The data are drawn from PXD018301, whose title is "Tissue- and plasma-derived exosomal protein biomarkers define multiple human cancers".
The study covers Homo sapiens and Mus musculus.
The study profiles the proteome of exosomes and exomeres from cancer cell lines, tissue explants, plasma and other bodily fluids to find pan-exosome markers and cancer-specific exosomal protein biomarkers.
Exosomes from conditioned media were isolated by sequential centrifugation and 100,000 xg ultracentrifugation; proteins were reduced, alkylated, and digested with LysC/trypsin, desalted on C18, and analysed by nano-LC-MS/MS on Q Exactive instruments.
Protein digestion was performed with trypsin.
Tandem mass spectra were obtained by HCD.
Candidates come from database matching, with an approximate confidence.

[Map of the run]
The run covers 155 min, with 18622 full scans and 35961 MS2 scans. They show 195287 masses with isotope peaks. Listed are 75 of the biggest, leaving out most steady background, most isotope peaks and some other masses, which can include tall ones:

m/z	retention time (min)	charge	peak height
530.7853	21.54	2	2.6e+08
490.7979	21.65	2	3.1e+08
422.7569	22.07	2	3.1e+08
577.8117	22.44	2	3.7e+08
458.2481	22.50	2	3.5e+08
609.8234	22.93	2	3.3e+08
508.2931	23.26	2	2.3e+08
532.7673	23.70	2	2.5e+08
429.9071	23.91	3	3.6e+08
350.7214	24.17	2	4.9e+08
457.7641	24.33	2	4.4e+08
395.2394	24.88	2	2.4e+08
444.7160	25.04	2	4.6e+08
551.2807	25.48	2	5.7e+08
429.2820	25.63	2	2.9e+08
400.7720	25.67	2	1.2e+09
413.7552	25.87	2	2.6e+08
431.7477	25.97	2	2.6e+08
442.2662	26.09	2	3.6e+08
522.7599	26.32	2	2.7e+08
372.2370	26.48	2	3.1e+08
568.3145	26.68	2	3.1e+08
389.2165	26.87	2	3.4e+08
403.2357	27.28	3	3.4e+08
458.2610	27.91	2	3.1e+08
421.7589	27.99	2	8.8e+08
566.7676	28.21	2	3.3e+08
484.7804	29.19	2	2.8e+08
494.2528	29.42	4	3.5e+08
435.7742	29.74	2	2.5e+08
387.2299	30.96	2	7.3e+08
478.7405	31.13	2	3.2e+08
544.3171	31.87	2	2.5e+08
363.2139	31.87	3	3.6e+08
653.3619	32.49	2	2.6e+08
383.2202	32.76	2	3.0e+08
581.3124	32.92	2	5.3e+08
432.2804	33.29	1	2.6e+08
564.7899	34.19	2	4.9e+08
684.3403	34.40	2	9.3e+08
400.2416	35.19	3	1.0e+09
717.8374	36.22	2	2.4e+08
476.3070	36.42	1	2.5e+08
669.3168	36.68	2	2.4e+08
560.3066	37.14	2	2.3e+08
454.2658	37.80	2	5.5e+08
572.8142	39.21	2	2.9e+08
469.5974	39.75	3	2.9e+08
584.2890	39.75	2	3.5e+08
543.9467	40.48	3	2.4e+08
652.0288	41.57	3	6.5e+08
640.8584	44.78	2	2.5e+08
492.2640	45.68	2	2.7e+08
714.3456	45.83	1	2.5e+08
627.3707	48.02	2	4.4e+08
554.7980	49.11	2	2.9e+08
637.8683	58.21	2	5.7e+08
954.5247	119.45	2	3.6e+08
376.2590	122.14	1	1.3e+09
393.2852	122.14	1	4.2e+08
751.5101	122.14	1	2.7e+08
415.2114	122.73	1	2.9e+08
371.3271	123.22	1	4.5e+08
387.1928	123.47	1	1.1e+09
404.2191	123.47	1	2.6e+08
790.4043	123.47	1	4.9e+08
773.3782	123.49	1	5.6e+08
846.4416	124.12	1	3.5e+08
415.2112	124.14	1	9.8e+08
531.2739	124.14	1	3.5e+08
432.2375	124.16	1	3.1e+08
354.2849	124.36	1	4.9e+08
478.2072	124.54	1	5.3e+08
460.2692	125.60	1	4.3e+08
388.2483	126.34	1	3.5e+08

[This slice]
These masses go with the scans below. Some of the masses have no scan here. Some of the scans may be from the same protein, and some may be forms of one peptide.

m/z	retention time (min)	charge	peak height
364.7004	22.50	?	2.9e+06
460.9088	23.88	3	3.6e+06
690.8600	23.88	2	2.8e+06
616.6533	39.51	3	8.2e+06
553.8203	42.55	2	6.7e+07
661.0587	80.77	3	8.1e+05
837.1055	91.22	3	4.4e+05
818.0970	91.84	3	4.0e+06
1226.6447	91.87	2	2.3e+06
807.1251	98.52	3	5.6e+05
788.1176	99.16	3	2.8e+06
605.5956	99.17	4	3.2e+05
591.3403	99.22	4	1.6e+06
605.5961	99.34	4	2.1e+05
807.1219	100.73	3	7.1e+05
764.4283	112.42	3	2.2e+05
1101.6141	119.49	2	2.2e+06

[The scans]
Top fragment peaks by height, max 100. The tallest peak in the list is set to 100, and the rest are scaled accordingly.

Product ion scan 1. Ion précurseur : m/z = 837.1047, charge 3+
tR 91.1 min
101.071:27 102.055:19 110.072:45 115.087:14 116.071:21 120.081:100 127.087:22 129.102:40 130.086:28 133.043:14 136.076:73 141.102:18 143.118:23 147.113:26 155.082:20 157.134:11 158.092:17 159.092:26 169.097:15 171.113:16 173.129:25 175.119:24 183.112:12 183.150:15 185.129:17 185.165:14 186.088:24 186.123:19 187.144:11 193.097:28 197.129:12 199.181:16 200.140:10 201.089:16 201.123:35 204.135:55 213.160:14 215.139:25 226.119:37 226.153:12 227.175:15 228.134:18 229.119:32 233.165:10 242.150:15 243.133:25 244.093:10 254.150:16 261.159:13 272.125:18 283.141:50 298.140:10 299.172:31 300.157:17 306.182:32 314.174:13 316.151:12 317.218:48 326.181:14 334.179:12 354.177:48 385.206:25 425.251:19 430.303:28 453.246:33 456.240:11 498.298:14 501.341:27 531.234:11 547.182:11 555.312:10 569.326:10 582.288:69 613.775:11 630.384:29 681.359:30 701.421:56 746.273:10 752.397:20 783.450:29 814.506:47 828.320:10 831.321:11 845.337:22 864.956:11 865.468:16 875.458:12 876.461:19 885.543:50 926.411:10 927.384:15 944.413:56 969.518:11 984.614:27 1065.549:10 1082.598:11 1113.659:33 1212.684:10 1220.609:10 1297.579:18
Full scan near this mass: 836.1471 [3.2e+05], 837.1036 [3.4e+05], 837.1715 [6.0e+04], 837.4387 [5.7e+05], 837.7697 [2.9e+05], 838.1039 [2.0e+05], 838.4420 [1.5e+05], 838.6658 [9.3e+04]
Explained peaks: none
Suggested sequence: unidentified

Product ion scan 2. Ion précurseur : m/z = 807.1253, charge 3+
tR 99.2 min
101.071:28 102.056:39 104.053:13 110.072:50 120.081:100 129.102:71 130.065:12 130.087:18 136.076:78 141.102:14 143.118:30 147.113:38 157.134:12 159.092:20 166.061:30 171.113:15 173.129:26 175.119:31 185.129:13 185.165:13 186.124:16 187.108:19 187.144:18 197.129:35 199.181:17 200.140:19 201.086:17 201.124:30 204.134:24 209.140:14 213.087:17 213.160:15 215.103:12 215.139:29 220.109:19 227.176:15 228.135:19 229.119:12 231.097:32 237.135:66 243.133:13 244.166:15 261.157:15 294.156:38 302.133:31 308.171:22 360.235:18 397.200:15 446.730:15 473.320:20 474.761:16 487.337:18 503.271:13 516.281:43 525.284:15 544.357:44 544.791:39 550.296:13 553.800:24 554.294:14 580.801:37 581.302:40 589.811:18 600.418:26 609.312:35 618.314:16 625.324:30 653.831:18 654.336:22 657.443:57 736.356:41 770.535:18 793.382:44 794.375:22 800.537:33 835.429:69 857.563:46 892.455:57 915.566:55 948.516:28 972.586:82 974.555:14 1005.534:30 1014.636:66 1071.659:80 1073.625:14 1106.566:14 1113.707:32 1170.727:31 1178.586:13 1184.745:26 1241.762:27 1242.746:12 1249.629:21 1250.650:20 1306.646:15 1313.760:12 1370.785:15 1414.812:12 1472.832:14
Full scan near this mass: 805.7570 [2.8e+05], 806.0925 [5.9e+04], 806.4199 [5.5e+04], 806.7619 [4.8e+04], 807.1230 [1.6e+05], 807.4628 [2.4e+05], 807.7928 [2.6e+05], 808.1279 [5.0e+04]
Explained peaks: 102.056 immonium E | 110.072 immonium H | 186.124 y1-H2O | 187.108 y1-NH3 | 204.134 y1 | 209.140 a2 | 237.135 b2 | 302.133 internal-TEA | 308.171 b3 | 360.235 y2 | 473.320 y3 | 474.761 b9 2+ | 516.281 b10-H2O 2+ | 525.284 b10 2+ | 544.357 y4 | 550.296 b5 | 580.801 b11-H2O 2+ | 581.302 b11-H2O 2+ isotope | 589.811 b11 2+ | 625.324 b12 2+ | 657.443 y5 | 736.356 b7 | 770.535 y6 | 835.429 b8 | 857.563 y7 | 948.516 b9 | 972.586 y8 | 1071.659 y9 | 1170.727 y10 | 1178.586 b11 | 1241.762 y11 | 1249.629 b12 | 1370.785 y12
Suggested sequence: VHAELADVLTEAVVDSILAIRK(cam) (medium)
From: T-complex protein 1 subunit zeta (Cct6a, P80317), if the peptide is right

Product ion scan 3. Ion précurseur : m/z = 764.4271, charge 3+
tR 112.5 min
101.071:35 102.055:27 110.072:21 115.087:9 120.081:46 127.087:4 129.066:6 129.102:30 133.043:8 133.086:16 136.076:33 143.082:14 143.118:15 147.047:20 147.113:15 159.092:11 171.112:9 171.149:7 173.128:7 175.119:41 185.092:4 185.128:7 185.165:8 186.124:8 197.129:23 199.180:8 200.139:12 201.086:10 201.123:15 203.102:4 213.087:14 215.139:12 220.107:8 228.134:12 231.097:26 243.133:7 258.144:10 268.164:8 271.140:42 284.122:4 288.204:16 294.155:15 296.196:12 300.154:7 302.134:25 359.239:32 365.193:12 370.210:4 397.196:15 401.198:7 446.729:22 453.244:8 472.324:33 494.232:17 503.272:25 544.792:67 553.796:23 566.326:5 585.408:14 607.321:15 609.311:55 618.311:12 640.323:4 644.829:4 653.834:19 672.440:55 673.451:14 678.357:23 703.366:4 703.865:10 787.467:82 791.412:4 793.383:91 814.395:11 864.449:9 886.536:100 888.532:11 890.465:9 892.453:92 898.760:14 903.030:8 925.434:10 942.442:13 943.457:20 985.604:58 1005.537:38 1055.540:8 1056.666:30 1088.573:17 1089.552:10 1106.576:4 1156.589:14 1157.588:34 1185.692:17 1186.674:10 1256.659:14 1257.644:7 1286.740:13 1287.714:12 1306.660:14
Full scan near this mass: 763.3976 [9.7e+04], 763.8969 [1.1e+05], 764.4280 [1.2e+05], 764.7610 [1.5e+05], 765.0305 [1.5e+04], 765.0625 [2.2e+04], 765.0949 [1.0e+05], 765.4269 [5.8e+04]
Explained peaks: 102.055 immonium E | 110.072 immonium H | 143.118 internal-AV-CO | 171.112 internal-AV | 173.128 internal-SI-CO | 175.119 y1 | 185.128 internal-LA | 197.129 internal-LT-H2O | 201.086 internal-AE | 201.123 internal-SI | 203.102 internal-TE-CO | 213.087 internal-TE-H2O | 215.139 internal-LT | 231.097 internal-TE | 243.133 internal-EL | 284.122 internal-TEA-H2O | 288.204 y2 | 294.155 b2 | 300.154 internal-LAD | 302.134 internal-TEA | 359.239 y3 | 365.193 b3 | 397.196 b7 2+ | 446.729 b8 2+ | 472.324 y4 | 494.232 b4 | 503.272 b9 2+ | 544.792 b10-H2O 2+ | 553.796 b10 2+ | 585.408 y5 | 607.321 b5 | 609.311 b11-H2O 2+ | 618.311 b11 2+ | 644.829 b12-H2O 2+ | 653.834 b12 2+ | 672.440 y6 | 678.357 b6 | 703.366 b13 2+ | 787.467 y7 | 793.383 b7 | 886.536 y8 | 892.453 b8 | 985.604 y9 | 1005.537 b9 | 1088.573 b10-H2O | 1106.576 b10 | 1185.692 y11 | 1286.740 y12 | 1306.660 b12
Suggested sequence: VH(cam)AELADVLTEAVVDSILAIR (low); (cam)-VHAELADVLTEAVVDSILAIR (very low)
The fragments leave the site open.
From: T-complex protein 1 subunit zeta (Cct6a, P80317), if the peptide is right

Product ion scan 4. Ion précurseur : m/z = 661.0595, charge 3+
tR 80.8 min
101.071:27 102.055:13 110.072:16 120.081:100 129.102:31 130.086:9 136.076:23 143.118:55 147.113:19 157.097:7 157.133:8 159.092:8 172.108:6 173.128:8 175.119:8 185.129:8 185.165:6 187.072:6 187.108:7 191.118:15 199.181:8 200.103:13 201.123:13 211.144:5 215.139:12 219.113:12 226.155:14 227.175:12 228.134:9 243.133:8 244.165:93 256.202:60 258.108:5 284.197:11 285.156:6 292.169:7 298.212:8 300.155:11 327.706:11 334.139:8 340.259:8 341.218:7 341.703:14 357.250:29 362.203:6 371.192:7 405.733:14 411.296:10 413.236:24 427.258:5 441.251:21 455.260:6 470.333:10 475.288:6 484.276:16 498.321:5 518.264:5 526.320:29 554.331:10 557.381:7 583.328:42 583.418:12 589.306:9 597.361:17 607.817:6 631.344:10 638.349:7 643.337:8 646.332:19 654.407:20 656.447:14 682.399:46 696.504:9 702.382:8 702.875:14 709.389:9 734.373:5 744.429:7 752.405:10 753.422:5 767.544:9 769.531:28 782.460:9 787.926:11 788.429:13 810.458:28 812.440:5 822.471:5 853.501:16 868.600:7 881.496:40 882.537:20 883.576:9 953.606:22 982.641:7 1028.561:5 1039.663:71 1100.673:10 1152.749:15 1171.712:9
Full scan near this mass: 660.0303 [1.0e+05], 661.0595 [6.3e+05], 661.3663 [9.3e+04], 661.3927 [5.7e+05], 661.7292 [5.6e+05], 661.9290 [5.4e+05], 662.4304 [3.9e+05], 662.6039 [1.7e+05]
Explained peaks: 101.071 immonium Q | 120.081 immonium F | 129.102 y1-H2O | 130.086 y1-NH3 | 147.113 y1 | 226.155 y2-H2O | 244.165 y2 | 258.108 internal-ADA | 285.156 internal-GVQ | 292.169 b6 2+ | 298.212 internal-ALL | 300.155 internal-DAL | 334.139 internal-FAD | 340.259 internal-LLI | 341.703 b7 2+ | 357.250 y3 | 371.192 internal-ADAL | 405.733 b8 2+ | 411.296 internal-ALLI | 413.236 internal-DALL | 441.251 b9 2+ | 470.333 y4 | 583.328 b6 | 583.418 y5 | 607.817 b12 2+ | 643.337 b13 2+ | 654.407 a7 | 682.399 b7 | 696.504 y6 | 767.544 y7 | 782.460 a8 | 810.458 b8 | 853.501 a9 | 881.496 b9 | 953.606 y9 | 1028.561 b10 | 1100.673 y10 | 1171.712 y11
Suggested sequence: GRAQLGVQAFADALLIIPK (high)
From: T-complex protein 1 subunit zeta (Cct6a, P80317)

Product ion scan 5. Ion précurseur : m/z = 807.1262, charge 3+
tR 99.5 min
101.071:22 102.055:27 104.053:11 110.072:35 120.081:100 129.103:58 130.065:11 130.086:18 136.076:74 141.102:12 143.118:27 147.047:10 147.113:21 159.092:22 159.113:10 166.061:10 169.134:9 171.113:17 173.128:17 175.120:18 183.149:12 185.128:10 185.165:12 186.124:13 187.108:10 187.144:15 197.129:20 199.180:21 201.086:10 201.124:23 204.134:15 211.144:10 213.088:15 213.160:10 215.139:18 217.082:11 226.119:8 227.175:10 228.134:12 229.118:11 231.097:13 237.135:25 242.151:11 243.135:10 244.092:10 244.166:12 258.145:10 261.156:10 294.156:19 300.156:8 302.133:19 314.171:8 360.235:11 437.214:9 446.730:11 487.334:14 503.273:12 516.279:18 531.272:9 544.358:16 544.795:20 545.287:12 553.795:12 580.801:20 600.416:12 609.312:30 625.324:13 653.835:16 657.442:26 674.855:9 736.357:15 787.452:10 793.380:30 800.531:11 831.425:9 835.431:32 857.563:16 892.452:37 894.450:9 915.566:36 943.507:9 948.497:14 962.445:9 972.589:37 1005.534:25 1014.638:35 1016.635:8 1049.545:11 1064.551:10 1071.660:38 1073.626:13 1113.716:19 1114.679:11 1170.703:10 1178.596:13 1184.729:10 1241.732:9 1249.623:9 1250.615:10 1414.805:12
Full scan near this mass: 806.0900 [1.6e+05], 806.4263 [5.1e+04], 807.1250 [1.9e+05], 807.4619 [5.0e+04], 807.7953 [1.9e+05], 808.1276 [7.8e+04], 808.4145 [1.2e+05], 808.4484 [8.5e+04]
Explained peaks: 102.055 immonium E | 110.072 immonium H | 129.103 y1-H2O | 130.086 y1-NH3 | 147.113 y1 | 237.135 b2 | 300.156 internal-LAD | 302.133 internal-TEA | 314.171 internal-AEL | 437.214 b4 | 487.334 y4 | 516.279 b10-H2O 2+ | 580.801 b11-H2O 2+ | 600.416 y5 | 625.324 b12 2+ | 674.855 b13 2+ | 736.357 b7 | 800.531 y7 | 835.431 b8 | 948.497 b9 | 972.589 y8 | 1049.545 b10 | 1071.660 y9 | 1170.703 y10 | 1178.596 b11 | 1249.623 b12
Suggested sequence: VHAELADVLTEAVVD(cam)SILAIRK (very low); VHAELAD(cam)VLTEAVVDSILAIRK (very low); VH(cam)AELADVLTEAVVDSILAIRK (very low); VHAELADVLTEAVVDSILAIRK(cam) (very low)
The fragments leave the site open.
From: T-complex protein 1 subunit zeta (Cct6a, P80317), if the peptide is right

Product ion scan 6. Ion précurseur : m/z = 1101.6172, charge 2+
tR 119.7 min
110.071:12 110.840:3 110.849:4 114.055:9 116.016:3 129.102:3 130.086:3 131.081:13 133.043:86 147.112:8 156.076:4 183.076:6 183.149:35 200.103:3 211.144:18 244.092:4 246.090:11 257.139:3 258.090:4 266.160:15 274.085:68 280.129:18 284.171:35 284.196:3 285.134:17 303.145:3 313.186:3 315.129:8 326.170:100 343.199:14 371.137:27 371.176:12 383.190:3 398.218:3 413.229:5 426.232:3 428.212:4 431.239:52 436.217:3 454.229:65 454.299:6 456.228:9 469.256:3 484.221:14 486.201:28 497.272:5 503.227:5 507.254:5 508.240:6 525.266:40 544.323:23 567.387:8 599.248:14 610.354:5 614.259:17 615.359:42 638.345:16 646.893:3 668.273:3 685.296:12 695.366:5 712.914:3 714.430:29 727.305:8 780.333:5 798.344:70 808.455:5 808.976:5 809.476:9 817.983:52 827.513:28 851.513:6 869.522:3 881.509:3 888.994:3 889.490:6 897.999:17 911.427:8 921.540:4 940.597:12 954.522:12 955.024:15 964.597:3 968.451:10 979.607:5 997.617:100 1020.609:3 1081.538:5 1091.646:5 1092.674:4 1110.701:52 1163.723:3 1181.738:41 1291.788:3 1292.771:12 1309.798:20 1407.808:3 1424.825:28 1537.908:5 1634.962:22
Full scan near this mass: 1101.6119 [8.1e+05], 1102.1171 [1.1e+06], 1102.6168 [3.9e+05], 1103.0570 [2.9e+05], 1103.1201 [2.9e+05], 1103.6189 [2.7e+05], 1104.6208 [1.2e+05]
Explained peaks: none
Suggested sequence: none found

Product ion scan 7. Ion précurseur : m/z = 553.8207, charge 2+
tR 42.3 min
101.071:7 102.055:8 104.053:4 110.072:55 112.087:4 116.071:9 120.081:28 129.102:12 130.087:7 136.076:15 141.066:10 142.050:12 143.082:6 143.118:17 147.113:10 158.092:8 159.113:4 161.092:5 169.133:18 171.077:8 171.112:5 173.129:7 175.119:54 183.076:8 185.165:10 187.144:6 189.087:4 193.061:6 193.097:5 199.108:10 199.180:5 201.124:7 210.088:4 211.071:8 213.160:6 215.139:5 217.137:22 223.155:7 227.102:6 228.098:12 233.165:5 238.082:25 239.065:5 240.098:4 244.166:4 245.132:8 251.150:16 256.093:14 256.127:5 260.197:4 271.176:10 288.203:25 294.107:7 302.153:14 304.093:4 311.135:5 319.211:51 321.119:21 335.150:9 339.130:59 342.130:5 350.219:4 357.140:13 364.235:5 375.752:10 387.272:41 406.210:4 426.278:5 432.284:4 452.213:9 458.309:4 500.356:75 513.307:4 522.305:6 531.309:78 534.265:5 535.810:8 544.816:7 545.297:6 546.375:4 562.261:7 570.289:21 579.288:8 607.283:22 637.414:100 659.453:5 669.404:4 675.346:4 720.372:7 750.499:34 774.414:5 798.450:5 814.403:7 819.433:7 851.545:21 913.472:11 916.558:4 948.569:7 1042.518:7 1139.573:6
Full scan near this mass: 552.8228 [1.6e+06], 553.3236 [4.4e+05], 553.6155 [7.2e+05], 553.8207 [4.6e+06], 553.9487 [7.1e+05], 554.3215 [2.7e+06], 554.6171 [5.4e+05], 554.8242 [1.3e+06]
Explained peaks: none
Suggested sequence: not identified

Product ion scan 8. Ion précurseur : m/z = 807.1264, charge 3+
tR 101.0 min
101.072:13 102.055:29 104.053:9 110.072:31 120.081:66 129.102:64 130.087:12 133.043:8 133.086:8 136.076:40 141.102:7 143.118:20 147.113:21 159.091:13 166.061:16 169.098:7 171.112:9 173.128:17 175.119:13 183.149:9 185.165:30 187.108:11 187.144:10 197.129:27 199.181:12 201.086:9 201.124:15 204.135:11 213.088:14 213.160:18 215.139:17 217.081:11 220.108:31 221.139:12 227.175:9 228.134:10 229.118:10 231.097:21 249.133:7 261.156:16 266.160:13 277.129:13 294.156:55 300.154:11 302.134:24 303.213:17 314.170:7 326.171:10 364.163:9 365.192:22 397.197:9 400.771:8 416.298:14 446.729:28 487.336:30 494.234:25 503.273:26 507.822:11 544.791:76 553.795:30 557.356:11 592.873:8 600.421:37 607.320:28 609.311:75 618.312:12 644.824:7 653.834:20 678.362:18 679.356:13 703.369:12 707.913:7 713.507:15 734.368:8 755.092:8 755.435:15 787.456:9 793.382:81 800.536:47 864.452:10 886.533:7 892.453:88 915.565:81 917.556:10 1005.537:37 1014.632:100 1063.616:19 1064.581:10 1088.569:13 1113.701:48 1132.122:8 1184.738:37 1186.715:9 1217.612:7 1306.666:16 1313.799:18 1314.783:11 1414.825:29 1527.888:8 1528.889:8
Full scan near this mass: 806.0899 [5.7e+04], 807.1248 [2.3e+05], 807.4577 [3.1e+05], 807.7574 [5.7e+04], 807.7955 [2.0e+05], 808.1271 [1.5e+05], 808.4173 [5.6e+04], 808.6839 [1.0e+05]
Explained peaks: 102.055 immonium E | 110.072 immonium H | 129.102 y1-H2O | 130.087 y1-NH3 | 143.118 internal-AV-CO | 147.113 y1 | 171.112 internal-AV | 173.128 internal-SI-CO | 185.165 internal-VL-CO | 187.144 internal-LT-CO | 197.129 internal-LT-H2O | 199.181 internal-IL-CO | 201.086 internal-AE | 201.124 internal-SI | 213.088 internal-TE-H2O | 213.160 internal-VL | 215.139 internal-LT | 227.175 internal-IL | 231.097 internal-TE | 266.160 a2 | 294.156 b2 | 300.154 internal-LAD | 302.134 internal-TEA | 303.213 y2 | 314.170 internal-AEL | 365.192 b3 | 397.197 b7 2+ | 400.771 y7 2+ | 416.298 y3 | 446.729 b8 2+ | 487.336 y4 | 494.234 b4 | 503.273 b9 2+ | 507.822 y9 2+ | 544.791 b10-H2O 2+ | 553.795 b10 2+ | 557.356 y10 2+ | 592.873 y11 2+ | 600.421 y5 | 607.320 b5 | 609.311 b11-H2O 2+ | 618.312 b11 2+ | 644.824 b12-H2O 2+ | 653.834 b12 2+ | 678.362 b6 | 703.369 b13 2+ | 707.913 y13 2+ | 713.507 y6 | 793.382 b7 | 800.536 y7 | 864.452 a8 | 892.453 b8 | 915.565 y8 | 1005.537 b9 | 1014.632 y9 | 1063.616 y20 2+ | 1088.569 b10-H2O | 1113.701 y10 | 1184.738 y11 | 1217.612 b11-H2O | 1306.666 b12 | 1414.825 y13
Suggested sequence: VH(cam)AELADVLTEAVVDSILAIRK (medium)
From: T-complex protein 1 subunit zeta (Cct6a, P80317), if the peptide is right

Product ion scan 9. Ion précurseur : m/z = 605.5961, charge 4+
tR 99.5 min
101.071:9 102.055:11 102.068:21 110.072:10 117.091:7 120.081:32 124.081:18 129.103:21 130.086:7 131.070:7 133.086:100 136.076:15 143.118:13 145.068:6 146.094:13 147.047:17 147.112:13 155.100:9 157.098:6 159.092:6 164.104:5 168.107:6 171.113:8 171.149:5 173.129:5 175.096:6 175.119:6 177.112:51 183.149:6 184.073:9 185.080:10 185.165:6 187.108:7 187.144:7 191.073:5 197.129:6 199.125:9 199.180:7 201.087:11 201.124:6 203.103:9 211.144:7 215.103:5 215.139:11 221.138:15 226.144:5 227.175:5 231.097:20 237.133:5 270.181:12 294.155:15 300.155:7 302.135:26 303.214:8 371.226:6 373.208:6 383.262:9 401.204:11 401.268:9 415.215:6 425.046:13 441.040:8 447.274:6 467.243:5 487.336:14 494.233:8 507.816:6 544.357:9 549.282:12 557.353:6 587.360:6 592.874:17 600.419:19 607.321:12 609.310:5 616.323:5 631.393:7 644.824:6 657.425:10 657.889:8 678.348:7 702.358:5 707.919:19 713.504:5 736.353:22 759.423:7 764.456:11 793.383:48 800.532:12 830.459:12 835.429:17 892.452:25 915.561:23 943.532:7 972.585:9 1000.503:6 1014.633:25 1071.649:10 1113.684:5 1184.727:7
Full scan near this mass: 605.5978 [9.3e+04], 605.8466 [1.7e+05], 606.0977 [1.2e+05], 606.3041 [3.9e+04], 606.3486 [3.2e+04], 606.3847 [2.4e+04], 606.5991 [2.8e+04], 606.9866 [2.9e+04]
Explained peaks: 102.055 immonium E | 110.072 immonium H | 129.103 a1 | 130.086 y1-NH3 | 147.112 y1 | 157.098 b1 | 270.181 internal-AVV | 294.155 b2 | 300.155 internal-LAD | 302.135 internal-TEA | 303.214 y2 | 401.204 internal-TEAV | 415.215 internal-LTEA | 487.336 y4 | 494.233 b4 | 507.816 y9 2+ | 557.353 y10 2+ | 592.874 y11 2+ | 600.419 y5 | 607.321 b5 | 609.310 b11-H2O 2+ | 644.824 b12-H2O 2+ | 678.348 b6 | 707.919 y13 2+ | 713.504 y6 | 764.456 y14 2+ | 793.383 b7 | 800.532 y7 | 892.452 b8 | 915.561 y8 | 1014.633 y9 | 1113.684 y10 | 1184.727 y11
Suggested sequence: (cam)-VHAELADVLTEAVVDSILAIRK (low); VH(cam)AELADVLTEAVVDSILAIRK (very low)
The fragments leave the site open.
From: T-complex protein 1 subunit zeta (Cct6a, P80317)

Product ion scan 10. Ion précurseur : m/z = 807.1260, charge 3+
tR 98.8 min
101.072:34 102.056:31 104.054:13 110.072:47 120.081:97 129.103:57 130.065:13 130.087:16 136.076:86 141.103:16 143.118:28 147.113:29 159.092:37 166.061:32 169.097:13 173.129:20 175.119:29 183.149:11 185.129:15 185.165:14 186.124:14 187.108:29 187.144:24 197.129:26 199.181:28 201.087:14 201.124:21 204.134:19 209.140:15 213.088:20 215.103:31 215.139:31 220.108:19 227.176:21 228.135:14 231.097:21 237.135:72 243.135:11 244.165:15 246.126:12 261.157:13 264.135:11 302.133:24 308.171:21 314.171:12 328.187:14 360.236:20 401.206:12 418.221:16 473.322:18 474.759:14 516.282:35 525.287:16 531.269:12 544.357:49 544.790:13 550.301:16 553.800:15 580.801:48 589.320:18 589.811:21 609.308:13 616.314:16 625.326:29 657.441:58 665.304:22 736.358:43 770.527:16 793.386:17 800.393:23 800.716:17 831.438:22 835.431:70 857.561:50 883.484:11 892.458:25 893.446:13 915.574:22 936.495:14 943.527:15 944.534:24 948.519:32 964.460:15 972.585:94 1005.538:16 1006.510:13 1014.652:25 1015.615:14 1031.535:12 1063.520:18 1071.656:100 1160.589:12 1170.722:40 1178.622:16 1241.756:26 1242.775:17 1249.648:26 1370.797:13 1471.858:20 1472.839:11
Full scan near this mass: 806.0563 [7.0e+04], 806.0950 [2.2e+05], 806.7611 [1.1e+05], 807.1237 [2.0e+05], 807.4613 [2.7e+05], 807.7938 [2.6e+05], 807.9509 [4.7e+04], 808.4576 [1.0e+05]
Explained peaks: none
Suggested sequence: no reliable match

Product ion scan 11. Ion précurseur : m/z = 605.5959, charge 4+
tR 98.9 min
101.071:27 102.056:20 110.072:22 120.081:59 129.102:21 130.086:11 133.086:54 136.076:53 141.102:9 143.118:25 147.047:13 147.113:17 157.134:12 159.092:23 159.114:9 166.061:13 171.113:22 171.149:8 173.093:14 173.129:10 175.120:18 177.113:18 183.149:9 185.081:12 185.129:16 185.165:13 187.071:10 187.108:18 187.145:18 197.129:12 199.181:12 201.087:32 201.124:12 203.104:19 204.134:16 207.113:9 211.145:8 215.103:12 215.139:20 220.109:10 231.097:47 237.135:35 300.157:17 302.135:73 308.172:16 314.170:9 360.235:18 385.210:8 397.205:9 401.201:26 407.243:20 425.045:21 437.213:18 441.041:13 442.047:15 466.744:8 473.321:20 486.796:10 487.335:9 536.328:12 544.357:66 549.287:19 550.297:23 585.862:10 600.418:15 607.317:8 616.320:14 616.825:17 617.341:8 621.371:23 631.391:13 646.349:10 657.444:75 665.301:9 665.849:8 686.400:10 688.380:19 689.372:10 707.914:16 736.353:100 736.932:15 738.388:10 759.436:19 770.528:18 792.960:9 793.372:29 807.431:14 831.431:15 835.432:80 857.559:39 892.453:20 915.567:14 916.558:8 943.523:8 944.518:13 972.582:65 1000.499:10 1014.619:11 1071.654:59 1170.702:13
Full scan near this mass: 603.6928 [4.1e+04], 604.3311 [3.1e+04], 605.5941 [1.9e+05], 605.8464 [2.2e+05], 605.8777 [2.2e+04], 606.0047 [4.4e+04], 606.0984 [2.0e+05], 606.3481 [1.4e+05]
Explained peaks: none
Suggested sequence: not identified

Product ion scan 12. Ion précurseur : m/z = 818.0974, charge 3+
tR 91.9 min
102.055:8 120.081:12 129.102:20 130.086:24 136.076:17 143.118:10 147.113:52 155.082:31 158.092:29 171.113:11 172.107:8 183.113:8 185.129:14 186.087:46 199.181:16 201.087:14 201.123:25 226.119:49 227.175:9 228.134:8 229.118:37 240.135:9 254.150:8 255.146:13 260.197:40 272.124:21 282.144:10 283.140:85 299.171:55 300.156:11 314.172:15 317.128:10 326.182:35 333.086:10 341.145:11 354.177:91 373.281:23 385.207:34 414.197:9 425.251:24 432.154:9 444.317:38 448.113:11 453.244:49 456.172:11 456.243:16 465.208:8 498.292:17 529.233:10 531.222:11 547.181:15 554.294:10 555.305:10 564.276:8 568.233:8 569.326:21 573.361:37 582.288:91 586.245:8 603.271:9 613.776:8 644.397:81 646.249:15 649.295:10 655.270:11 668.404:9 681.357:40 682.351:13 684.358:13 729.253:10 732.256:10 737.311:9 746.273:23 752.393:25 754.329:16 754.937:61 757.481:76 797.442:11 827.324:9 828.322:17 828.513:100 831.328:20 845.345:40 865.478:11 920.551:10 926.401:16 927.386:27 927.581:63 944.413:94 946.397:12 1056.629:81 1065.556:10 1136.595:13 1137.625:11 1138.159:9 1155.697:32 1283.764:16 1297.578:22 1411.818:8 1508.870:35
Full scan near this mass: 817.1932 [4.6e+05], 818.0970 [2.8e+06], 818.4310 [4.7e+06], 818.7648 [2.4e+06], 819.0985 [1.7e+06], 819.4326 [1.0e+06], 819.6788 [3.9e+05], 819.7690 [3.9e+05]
Explained peaks: 102.055 immonium E | 129.102 y1-H2O | 130.086 y1-NH3 | 143.118 internal-AV-CO | 147.113 y1 | 155.082 internal-PG | 158.092 a2 | 171.113 internal-AV | 185.129 internal-AI | 186.087 b2 | 199.181 internal-LI-CO | 201.087 internal-AE | 201.123 internal-ID-CO | 226.119 internal-PGA | 227.175 internal-LI | 228.134 internal-GAV | 229.118 internal-ID | 254.150 internal-VPG | 260.197 y2 | 272.124 internal-AEA | 282.144 b3-NH3 | 283.140 internal-PGAG | 299.171 b3 | 300.156 internal-AID | 314.172 internal-LAE | 317.128 internal-GC(cam)V | 333.086 internal-DGC(cam) | 354.177 internal-PGAGA | 373.281 y3 | 385.207 internal-ALAE | 414.197 b4 | 432.154 internal-DGC(cam)V | 444.317 y4 | 448.113 internal-DDGC(cam) | 453.244 internal-PGAGAV | 568.233 b6-H2O | 573.361 y5 | 586.245 b6 | 644.397 y6 | 729.253 b7-NH3 | 746.273 b7 | 754.937 y16 2+ | 757.481 y7 | 828.322 b8-NH3 | 828.513 y8 | 845.345 b8 | 926.401 b9-H2O | 927.386 b9-NH3 | 927.581 y9 | 944.413 b9 | 1056.629 y10 | 1155.697 y11 | 1283.764 y13 | 1297.578 b14 | 1411.818 y15 | 1508.870 y16
Suggested sequence: NAIDDGC(cam)VVPGAGAVEVALAEALIK (high)
From: T-complex protein 1 subunit zeta (Cct6a, P80317)

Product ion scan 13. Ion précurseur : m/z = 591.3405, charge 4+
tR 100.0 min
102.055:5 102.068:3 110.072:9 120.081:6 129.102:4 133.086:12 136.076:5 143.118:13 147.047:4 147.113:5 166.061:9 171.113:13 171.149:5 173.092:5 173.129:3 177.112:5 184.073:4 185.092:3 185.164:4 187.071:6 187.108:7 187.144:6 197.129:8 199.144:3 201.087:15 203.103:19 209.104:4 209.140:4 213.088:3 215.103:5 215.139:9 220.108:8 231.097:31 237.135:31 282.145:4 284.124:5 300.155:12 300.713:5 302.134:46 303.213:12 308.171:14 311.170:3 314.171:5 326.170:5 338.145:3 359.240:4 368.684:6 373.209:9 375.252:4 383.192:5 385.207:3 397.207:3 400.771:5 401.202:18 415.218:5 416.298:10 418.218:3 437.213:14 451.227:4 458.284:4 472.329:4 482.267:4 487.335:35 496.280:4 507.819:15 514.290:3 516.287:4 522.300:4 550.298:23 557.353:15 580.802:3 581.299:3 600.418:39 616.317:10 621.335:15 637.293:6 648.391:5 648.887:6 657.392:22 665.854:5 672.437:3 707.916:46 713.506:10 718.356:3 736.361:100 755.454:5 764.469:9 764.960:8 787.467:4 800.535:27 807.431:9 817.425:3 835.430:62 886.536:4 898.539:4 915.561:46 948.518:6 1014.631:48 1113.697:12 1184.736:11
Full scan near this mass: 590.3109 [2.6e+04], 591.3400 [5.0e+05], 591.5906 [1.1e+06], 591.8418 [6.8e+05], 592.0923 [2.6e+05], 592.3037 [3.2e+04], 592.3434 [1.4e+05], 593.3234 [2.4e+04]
Explained peaks: 102.055 immonium E | 110.072 immonium H | 129.102 y1-H2O | 143.118 internal-AV-CO | 147.113 y1 | 171.113 internal-AV | 171.149 internal-VV-CO | 173.092 internal-AE-CO | 187.071 internal-AD | 187.108 internal-DV-CO | 187.144 internal-LT-CO | 197.129 internal-LT-H2O | 199.144 internal-VV | 201.087 internal-AE | 203.103 internal-TE-CO | 209.104 internal-HA | 209.140 a2 | 213.088 internal-TE-H2O | 215.103 internal-DV | 215.139 internal-LT | 231.097 internal-TE | 237.135 b2 | 284.124 internal-TEA-H2O | 300.155 internal-LAD | 300.713 y5 2+ | 302.134 internal-TEA | 303.213 y2 | 308.171 b3 | 311.170 b6 2+ | 314.171 internal-AEL | 338.145 internal-HAE | 368.684 b7 2+ | 385.207 internal-AELA | 400.771 y7 2+ | 401.202 internal-TEAV | 415.218 internal-LTEA | 416.298 y3 | 418.218 b8 2+ | 437.213 b4 | 451.227 internal-HAEL | 458.284 y8 2+ | 487.335 y4 | 507.819 y9 2+ | 522.300 a5 | 550.298 b5 | 557.353 y10 2+ | 580.802 b11-H2O 2+ | 581.299 b11-H2O 2+ isotope | 600.418 y5 | 616.317 b12-H2O 2+ | 621.335 b6 | 648.391 y12-H2O 2+ | 657.392 y12 2+ | 665.854 b13-H2O 2+ | 707.916 y13 2+ | 713.506 y6 | 718.356 b7-H2O | 736.361 b7 | 755.454 y14-H2O 2+ | 800.535 y7 | 807.431 a8 | 817.425 b8-H2O | 835.430 b8 | 898.539 y8-NH3 | 915.561 y8 | 948.518 b9 | 1014.631 y9 | 1113.697 y10 | 1184.736 y11
Suggested sequence: VHAELADVLTEAVVDSILAIRK (high)
From: T-complex protein 1 subunit zeta (Cct6a, P80317)

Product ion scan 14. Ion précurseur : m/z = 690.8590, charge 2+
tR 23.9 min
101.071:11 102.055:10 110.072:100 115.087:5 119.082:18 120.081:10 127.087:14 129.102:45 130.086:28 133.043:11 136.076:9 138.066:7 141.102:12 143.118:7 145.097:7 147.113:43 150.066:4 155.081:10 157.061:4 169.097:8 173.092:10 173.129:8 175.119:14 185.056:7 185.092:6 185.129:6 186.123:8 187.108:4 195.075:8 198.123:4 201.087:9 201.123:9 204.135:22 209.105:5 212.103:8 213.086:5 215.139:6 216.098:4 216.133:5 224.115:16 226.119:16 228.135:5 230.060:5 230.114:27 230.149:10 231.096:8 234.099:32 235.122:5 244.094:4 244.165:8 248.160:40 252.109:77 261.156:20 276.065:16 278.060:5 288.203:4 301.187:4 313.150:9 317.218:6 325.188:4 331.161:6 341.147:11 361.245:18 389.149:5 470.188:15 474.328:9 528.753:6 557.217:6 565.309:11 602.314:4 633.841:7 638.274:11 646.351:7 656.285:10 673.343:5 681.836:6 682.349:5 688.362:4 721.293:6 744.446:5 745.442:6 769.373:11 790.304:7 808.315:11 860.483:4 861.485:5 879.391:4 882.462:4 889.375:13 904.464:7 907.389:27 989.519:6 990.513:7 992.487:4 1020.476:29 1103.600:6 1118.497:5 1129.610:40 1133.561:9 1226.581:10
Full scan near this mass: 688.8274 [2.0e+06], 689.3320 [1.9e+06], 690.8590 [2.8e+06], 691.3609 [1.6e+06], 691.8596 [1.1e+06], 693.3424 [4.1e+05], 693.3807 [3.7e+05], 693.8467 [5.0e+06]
Explained peaks: 101.071 immonium Q | 102.055 immonium E | 110.072 immonium H | 129.102 y1-H2O | 130.086 y1-NH3 | 147.113 y1 | 169.097 internal-SV-H2O | 187.108 internal-SV | 198.123 internal-PQ-CO | 215.139 internal-LT | 216.098 internal-QD-CO | 224.115 a3 | 226.119 internal-PQ | 230.149 y2-H2O | 234.099 b3-H2O | 244.094 internal-QD | 248.160 y2 | 252.109 b3 | 341.147 internal-PQD | 361.245 y3 | 470.188 internal-PQDE | 474.328 y4 | 557.217 internal-PQDES | 565.309 y10 2+ | 633.841 y11 2+ | 656.285 internal-PQDESV | 682.349 precursor-NH3 2+ | 721.293 b7 | 790.304 b8-H2O | 808.315 b8 | 879.391 a9 | 889.375 b9-H2O | 907.389 b9 | 992.487 a10 | 1020.476 b10 | 1129.610 y10 | 1133.561 b11
Suggested sequence: GGHPQDESVILTK (high)
From: Gap junction beta-4 protein (Gjb4, Q02738)

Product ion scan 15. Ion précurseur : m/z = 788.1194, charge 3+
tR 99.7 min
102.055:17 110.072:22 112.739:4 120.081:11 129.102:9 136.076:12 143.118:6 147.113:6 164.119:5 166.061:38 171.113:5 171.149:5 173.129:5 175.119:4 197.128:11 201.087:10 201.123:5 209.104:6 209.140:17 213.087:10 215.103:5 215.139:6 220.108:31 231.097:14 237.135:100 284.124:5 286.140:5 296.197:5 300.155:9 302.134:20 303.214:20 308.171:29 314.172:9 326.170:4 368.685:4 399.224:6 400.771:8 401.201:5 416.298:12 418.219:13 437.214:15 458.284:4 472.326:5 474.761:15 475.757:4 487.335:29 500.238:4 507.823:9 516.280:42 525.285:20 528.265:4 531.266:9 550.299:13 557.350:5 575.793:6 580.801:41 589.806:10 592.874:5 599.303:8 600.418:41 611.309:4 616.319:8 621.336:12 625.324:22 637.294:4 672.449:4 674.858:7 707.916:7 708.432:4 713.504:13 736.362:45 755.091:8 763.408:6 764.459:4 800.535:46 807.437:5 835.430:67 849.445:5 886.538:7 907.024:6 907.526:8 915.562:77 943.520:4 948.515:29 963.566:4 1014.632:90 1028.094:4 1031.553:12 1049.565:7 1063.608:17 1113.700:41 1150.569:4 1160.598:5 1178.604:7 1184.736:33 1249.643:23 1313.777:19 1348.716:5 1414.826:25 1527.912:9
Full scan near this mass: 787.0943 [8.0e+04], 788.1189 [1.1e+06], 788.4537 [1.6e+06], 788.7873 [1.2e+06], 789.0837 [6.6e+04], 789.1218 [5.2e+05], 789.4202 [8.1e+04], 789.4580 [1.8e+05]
The same neutral mass as scan 13, in a different charge state and at about the same time. Recurring here: scan 13's y8, y8 2+, y9, y9 2+, y10, y10 2+, y11 and y13 2+.
Explained peaks: 102.055 immonium E | 110.072 immonium H | 129.102 y1-H2O | 143.118 internal-AV-CO | 147.113 y1 | 171.113 internal-AV | 173.129 internal-SI-CO | 197.128 internal-LT-H2O | 201.087 internal-AE | 201.123 internal-SI | 209.104 internal-HA | 209.140 a2 | 213.087 internal-TE-H2O | 215.103 internal-DV | 215.139 internal-LT | 231.097 internal-TE | 237.135 b2 | 284.124 internal-TEA-H2O | 286.140 internal-ADV | 300.155 internal-LAD | 302.134 internal-TEA | 303.214 y2 | 308.171 b3 | 314.172 internal-AEL | 368.685 b7 2+ | 399.224 internal-LADV | 400.771 y7 2+ | 401.201 internal-TEAV | 416.298 y3 | 418.219 b8 2+ | 437.214 b4 | 458.284 y8 2+ | 474.761 b9 2+ | 487.335 y4 | 507.823 y9 2+ | 516.280 b10-H2O 2+ | 525.285 b10 2+ | 550.299 b5 | 557.350 y10 2+ | 580.801 b11-H2O 2+ | 589.806 b11 2+ | 592.874 y11 2+ | 600.418 y5 | 616.319 b12-H2O 2+ | 621.336 b6 | 625.324 b12 2+ | 674.858 b13 2+ | 707.916 y13 2+ | 713.504 y6 | 736.362 b7 | 755.091 y21 3+ | 764.459 y14 2+ | 800.535 y7 | 807.437 a8 | 835.430 b8 | 907.024 y17 2+ | 907.526 y17 2+ isotope | 915.562 y8 | 948.515 b9 | 963.566 y18 2+ | 1014.632 y9 | 1028.094 y19 2+ | 1031.553 b10-H2O | 1049.565 b10 | 1063.608 y20 2+ | 1113.700 y10 | 1160.598 b11-H2O | 1178.604 b11 | 1184.736 y11 | 1249.643 b12 | 1313.777 y12 | 1348.716 b13 | 1414.826 y13 | 1527.912 y14
Suggested sequence: VHAELADVLTEAVVDSILAIRK (high)
From: T-complex protein 1 subunit zeta (Cct6a, P80317)

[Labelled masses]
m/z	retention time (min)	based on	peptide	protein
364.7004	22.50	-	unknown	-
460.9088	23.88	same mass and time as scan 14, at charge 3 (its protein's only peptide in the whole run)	GGHPQDESVILTK	Gjb4 (rests on one peptide)
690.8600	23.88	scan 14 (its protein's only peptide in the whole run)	GGHPQDESVILTK	Gjb4 (rests on one peptide)
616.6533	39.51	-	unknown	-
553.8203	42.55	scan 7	unknown	-
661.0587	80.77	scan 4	GRAQLGVQAFADALLIIPK	Cct6a
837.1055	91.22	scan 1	unknown	-
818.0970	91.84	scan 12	NAIDDGC(cam)VVPGAGAVEVALAEALIK	Cct6a
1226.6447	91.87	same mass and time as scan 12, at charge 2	NAIDDGC(cam)VVPGAGAVEVALAEALIK	Cct6a
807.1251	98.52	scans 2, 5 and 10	VHAELADVLTEAVVDSILAIRK(cam) (uncertain)	Cct6a, if the peptide is right
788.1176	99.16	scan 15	VHAELADVLTEAVVDSILAIRK	Cct6a
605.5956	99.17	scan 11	unknown	-
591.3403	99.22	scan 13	VHAELADVLTEAVVDSILAIRK	Cct6a
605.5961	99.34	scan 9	(cam)-VHAELADVLTEAVVDSILAIRK (site uncertain)	Cct6a
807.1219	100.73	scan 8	VH(cam)AELADVLTEAVVDSILAIRK (uncertain)	Cct6a, if the peptide is right
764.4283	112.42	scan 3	VH(cam)AELADVLTEAVVDSILAIR (uncertain)	Cct6a, if the peptide is right
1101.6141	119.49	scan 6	unknown	-

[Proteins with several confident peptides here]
- Scans 4, 9, 12, 13 and 15: 3 peptides of T-complex protein 1 subunit zeta (Cct6a, P80317). These scans cover residues 160-181, 400-424 and 431-449 of its 531 residues. Scans 2, 3, 5 and 8 may belong here too.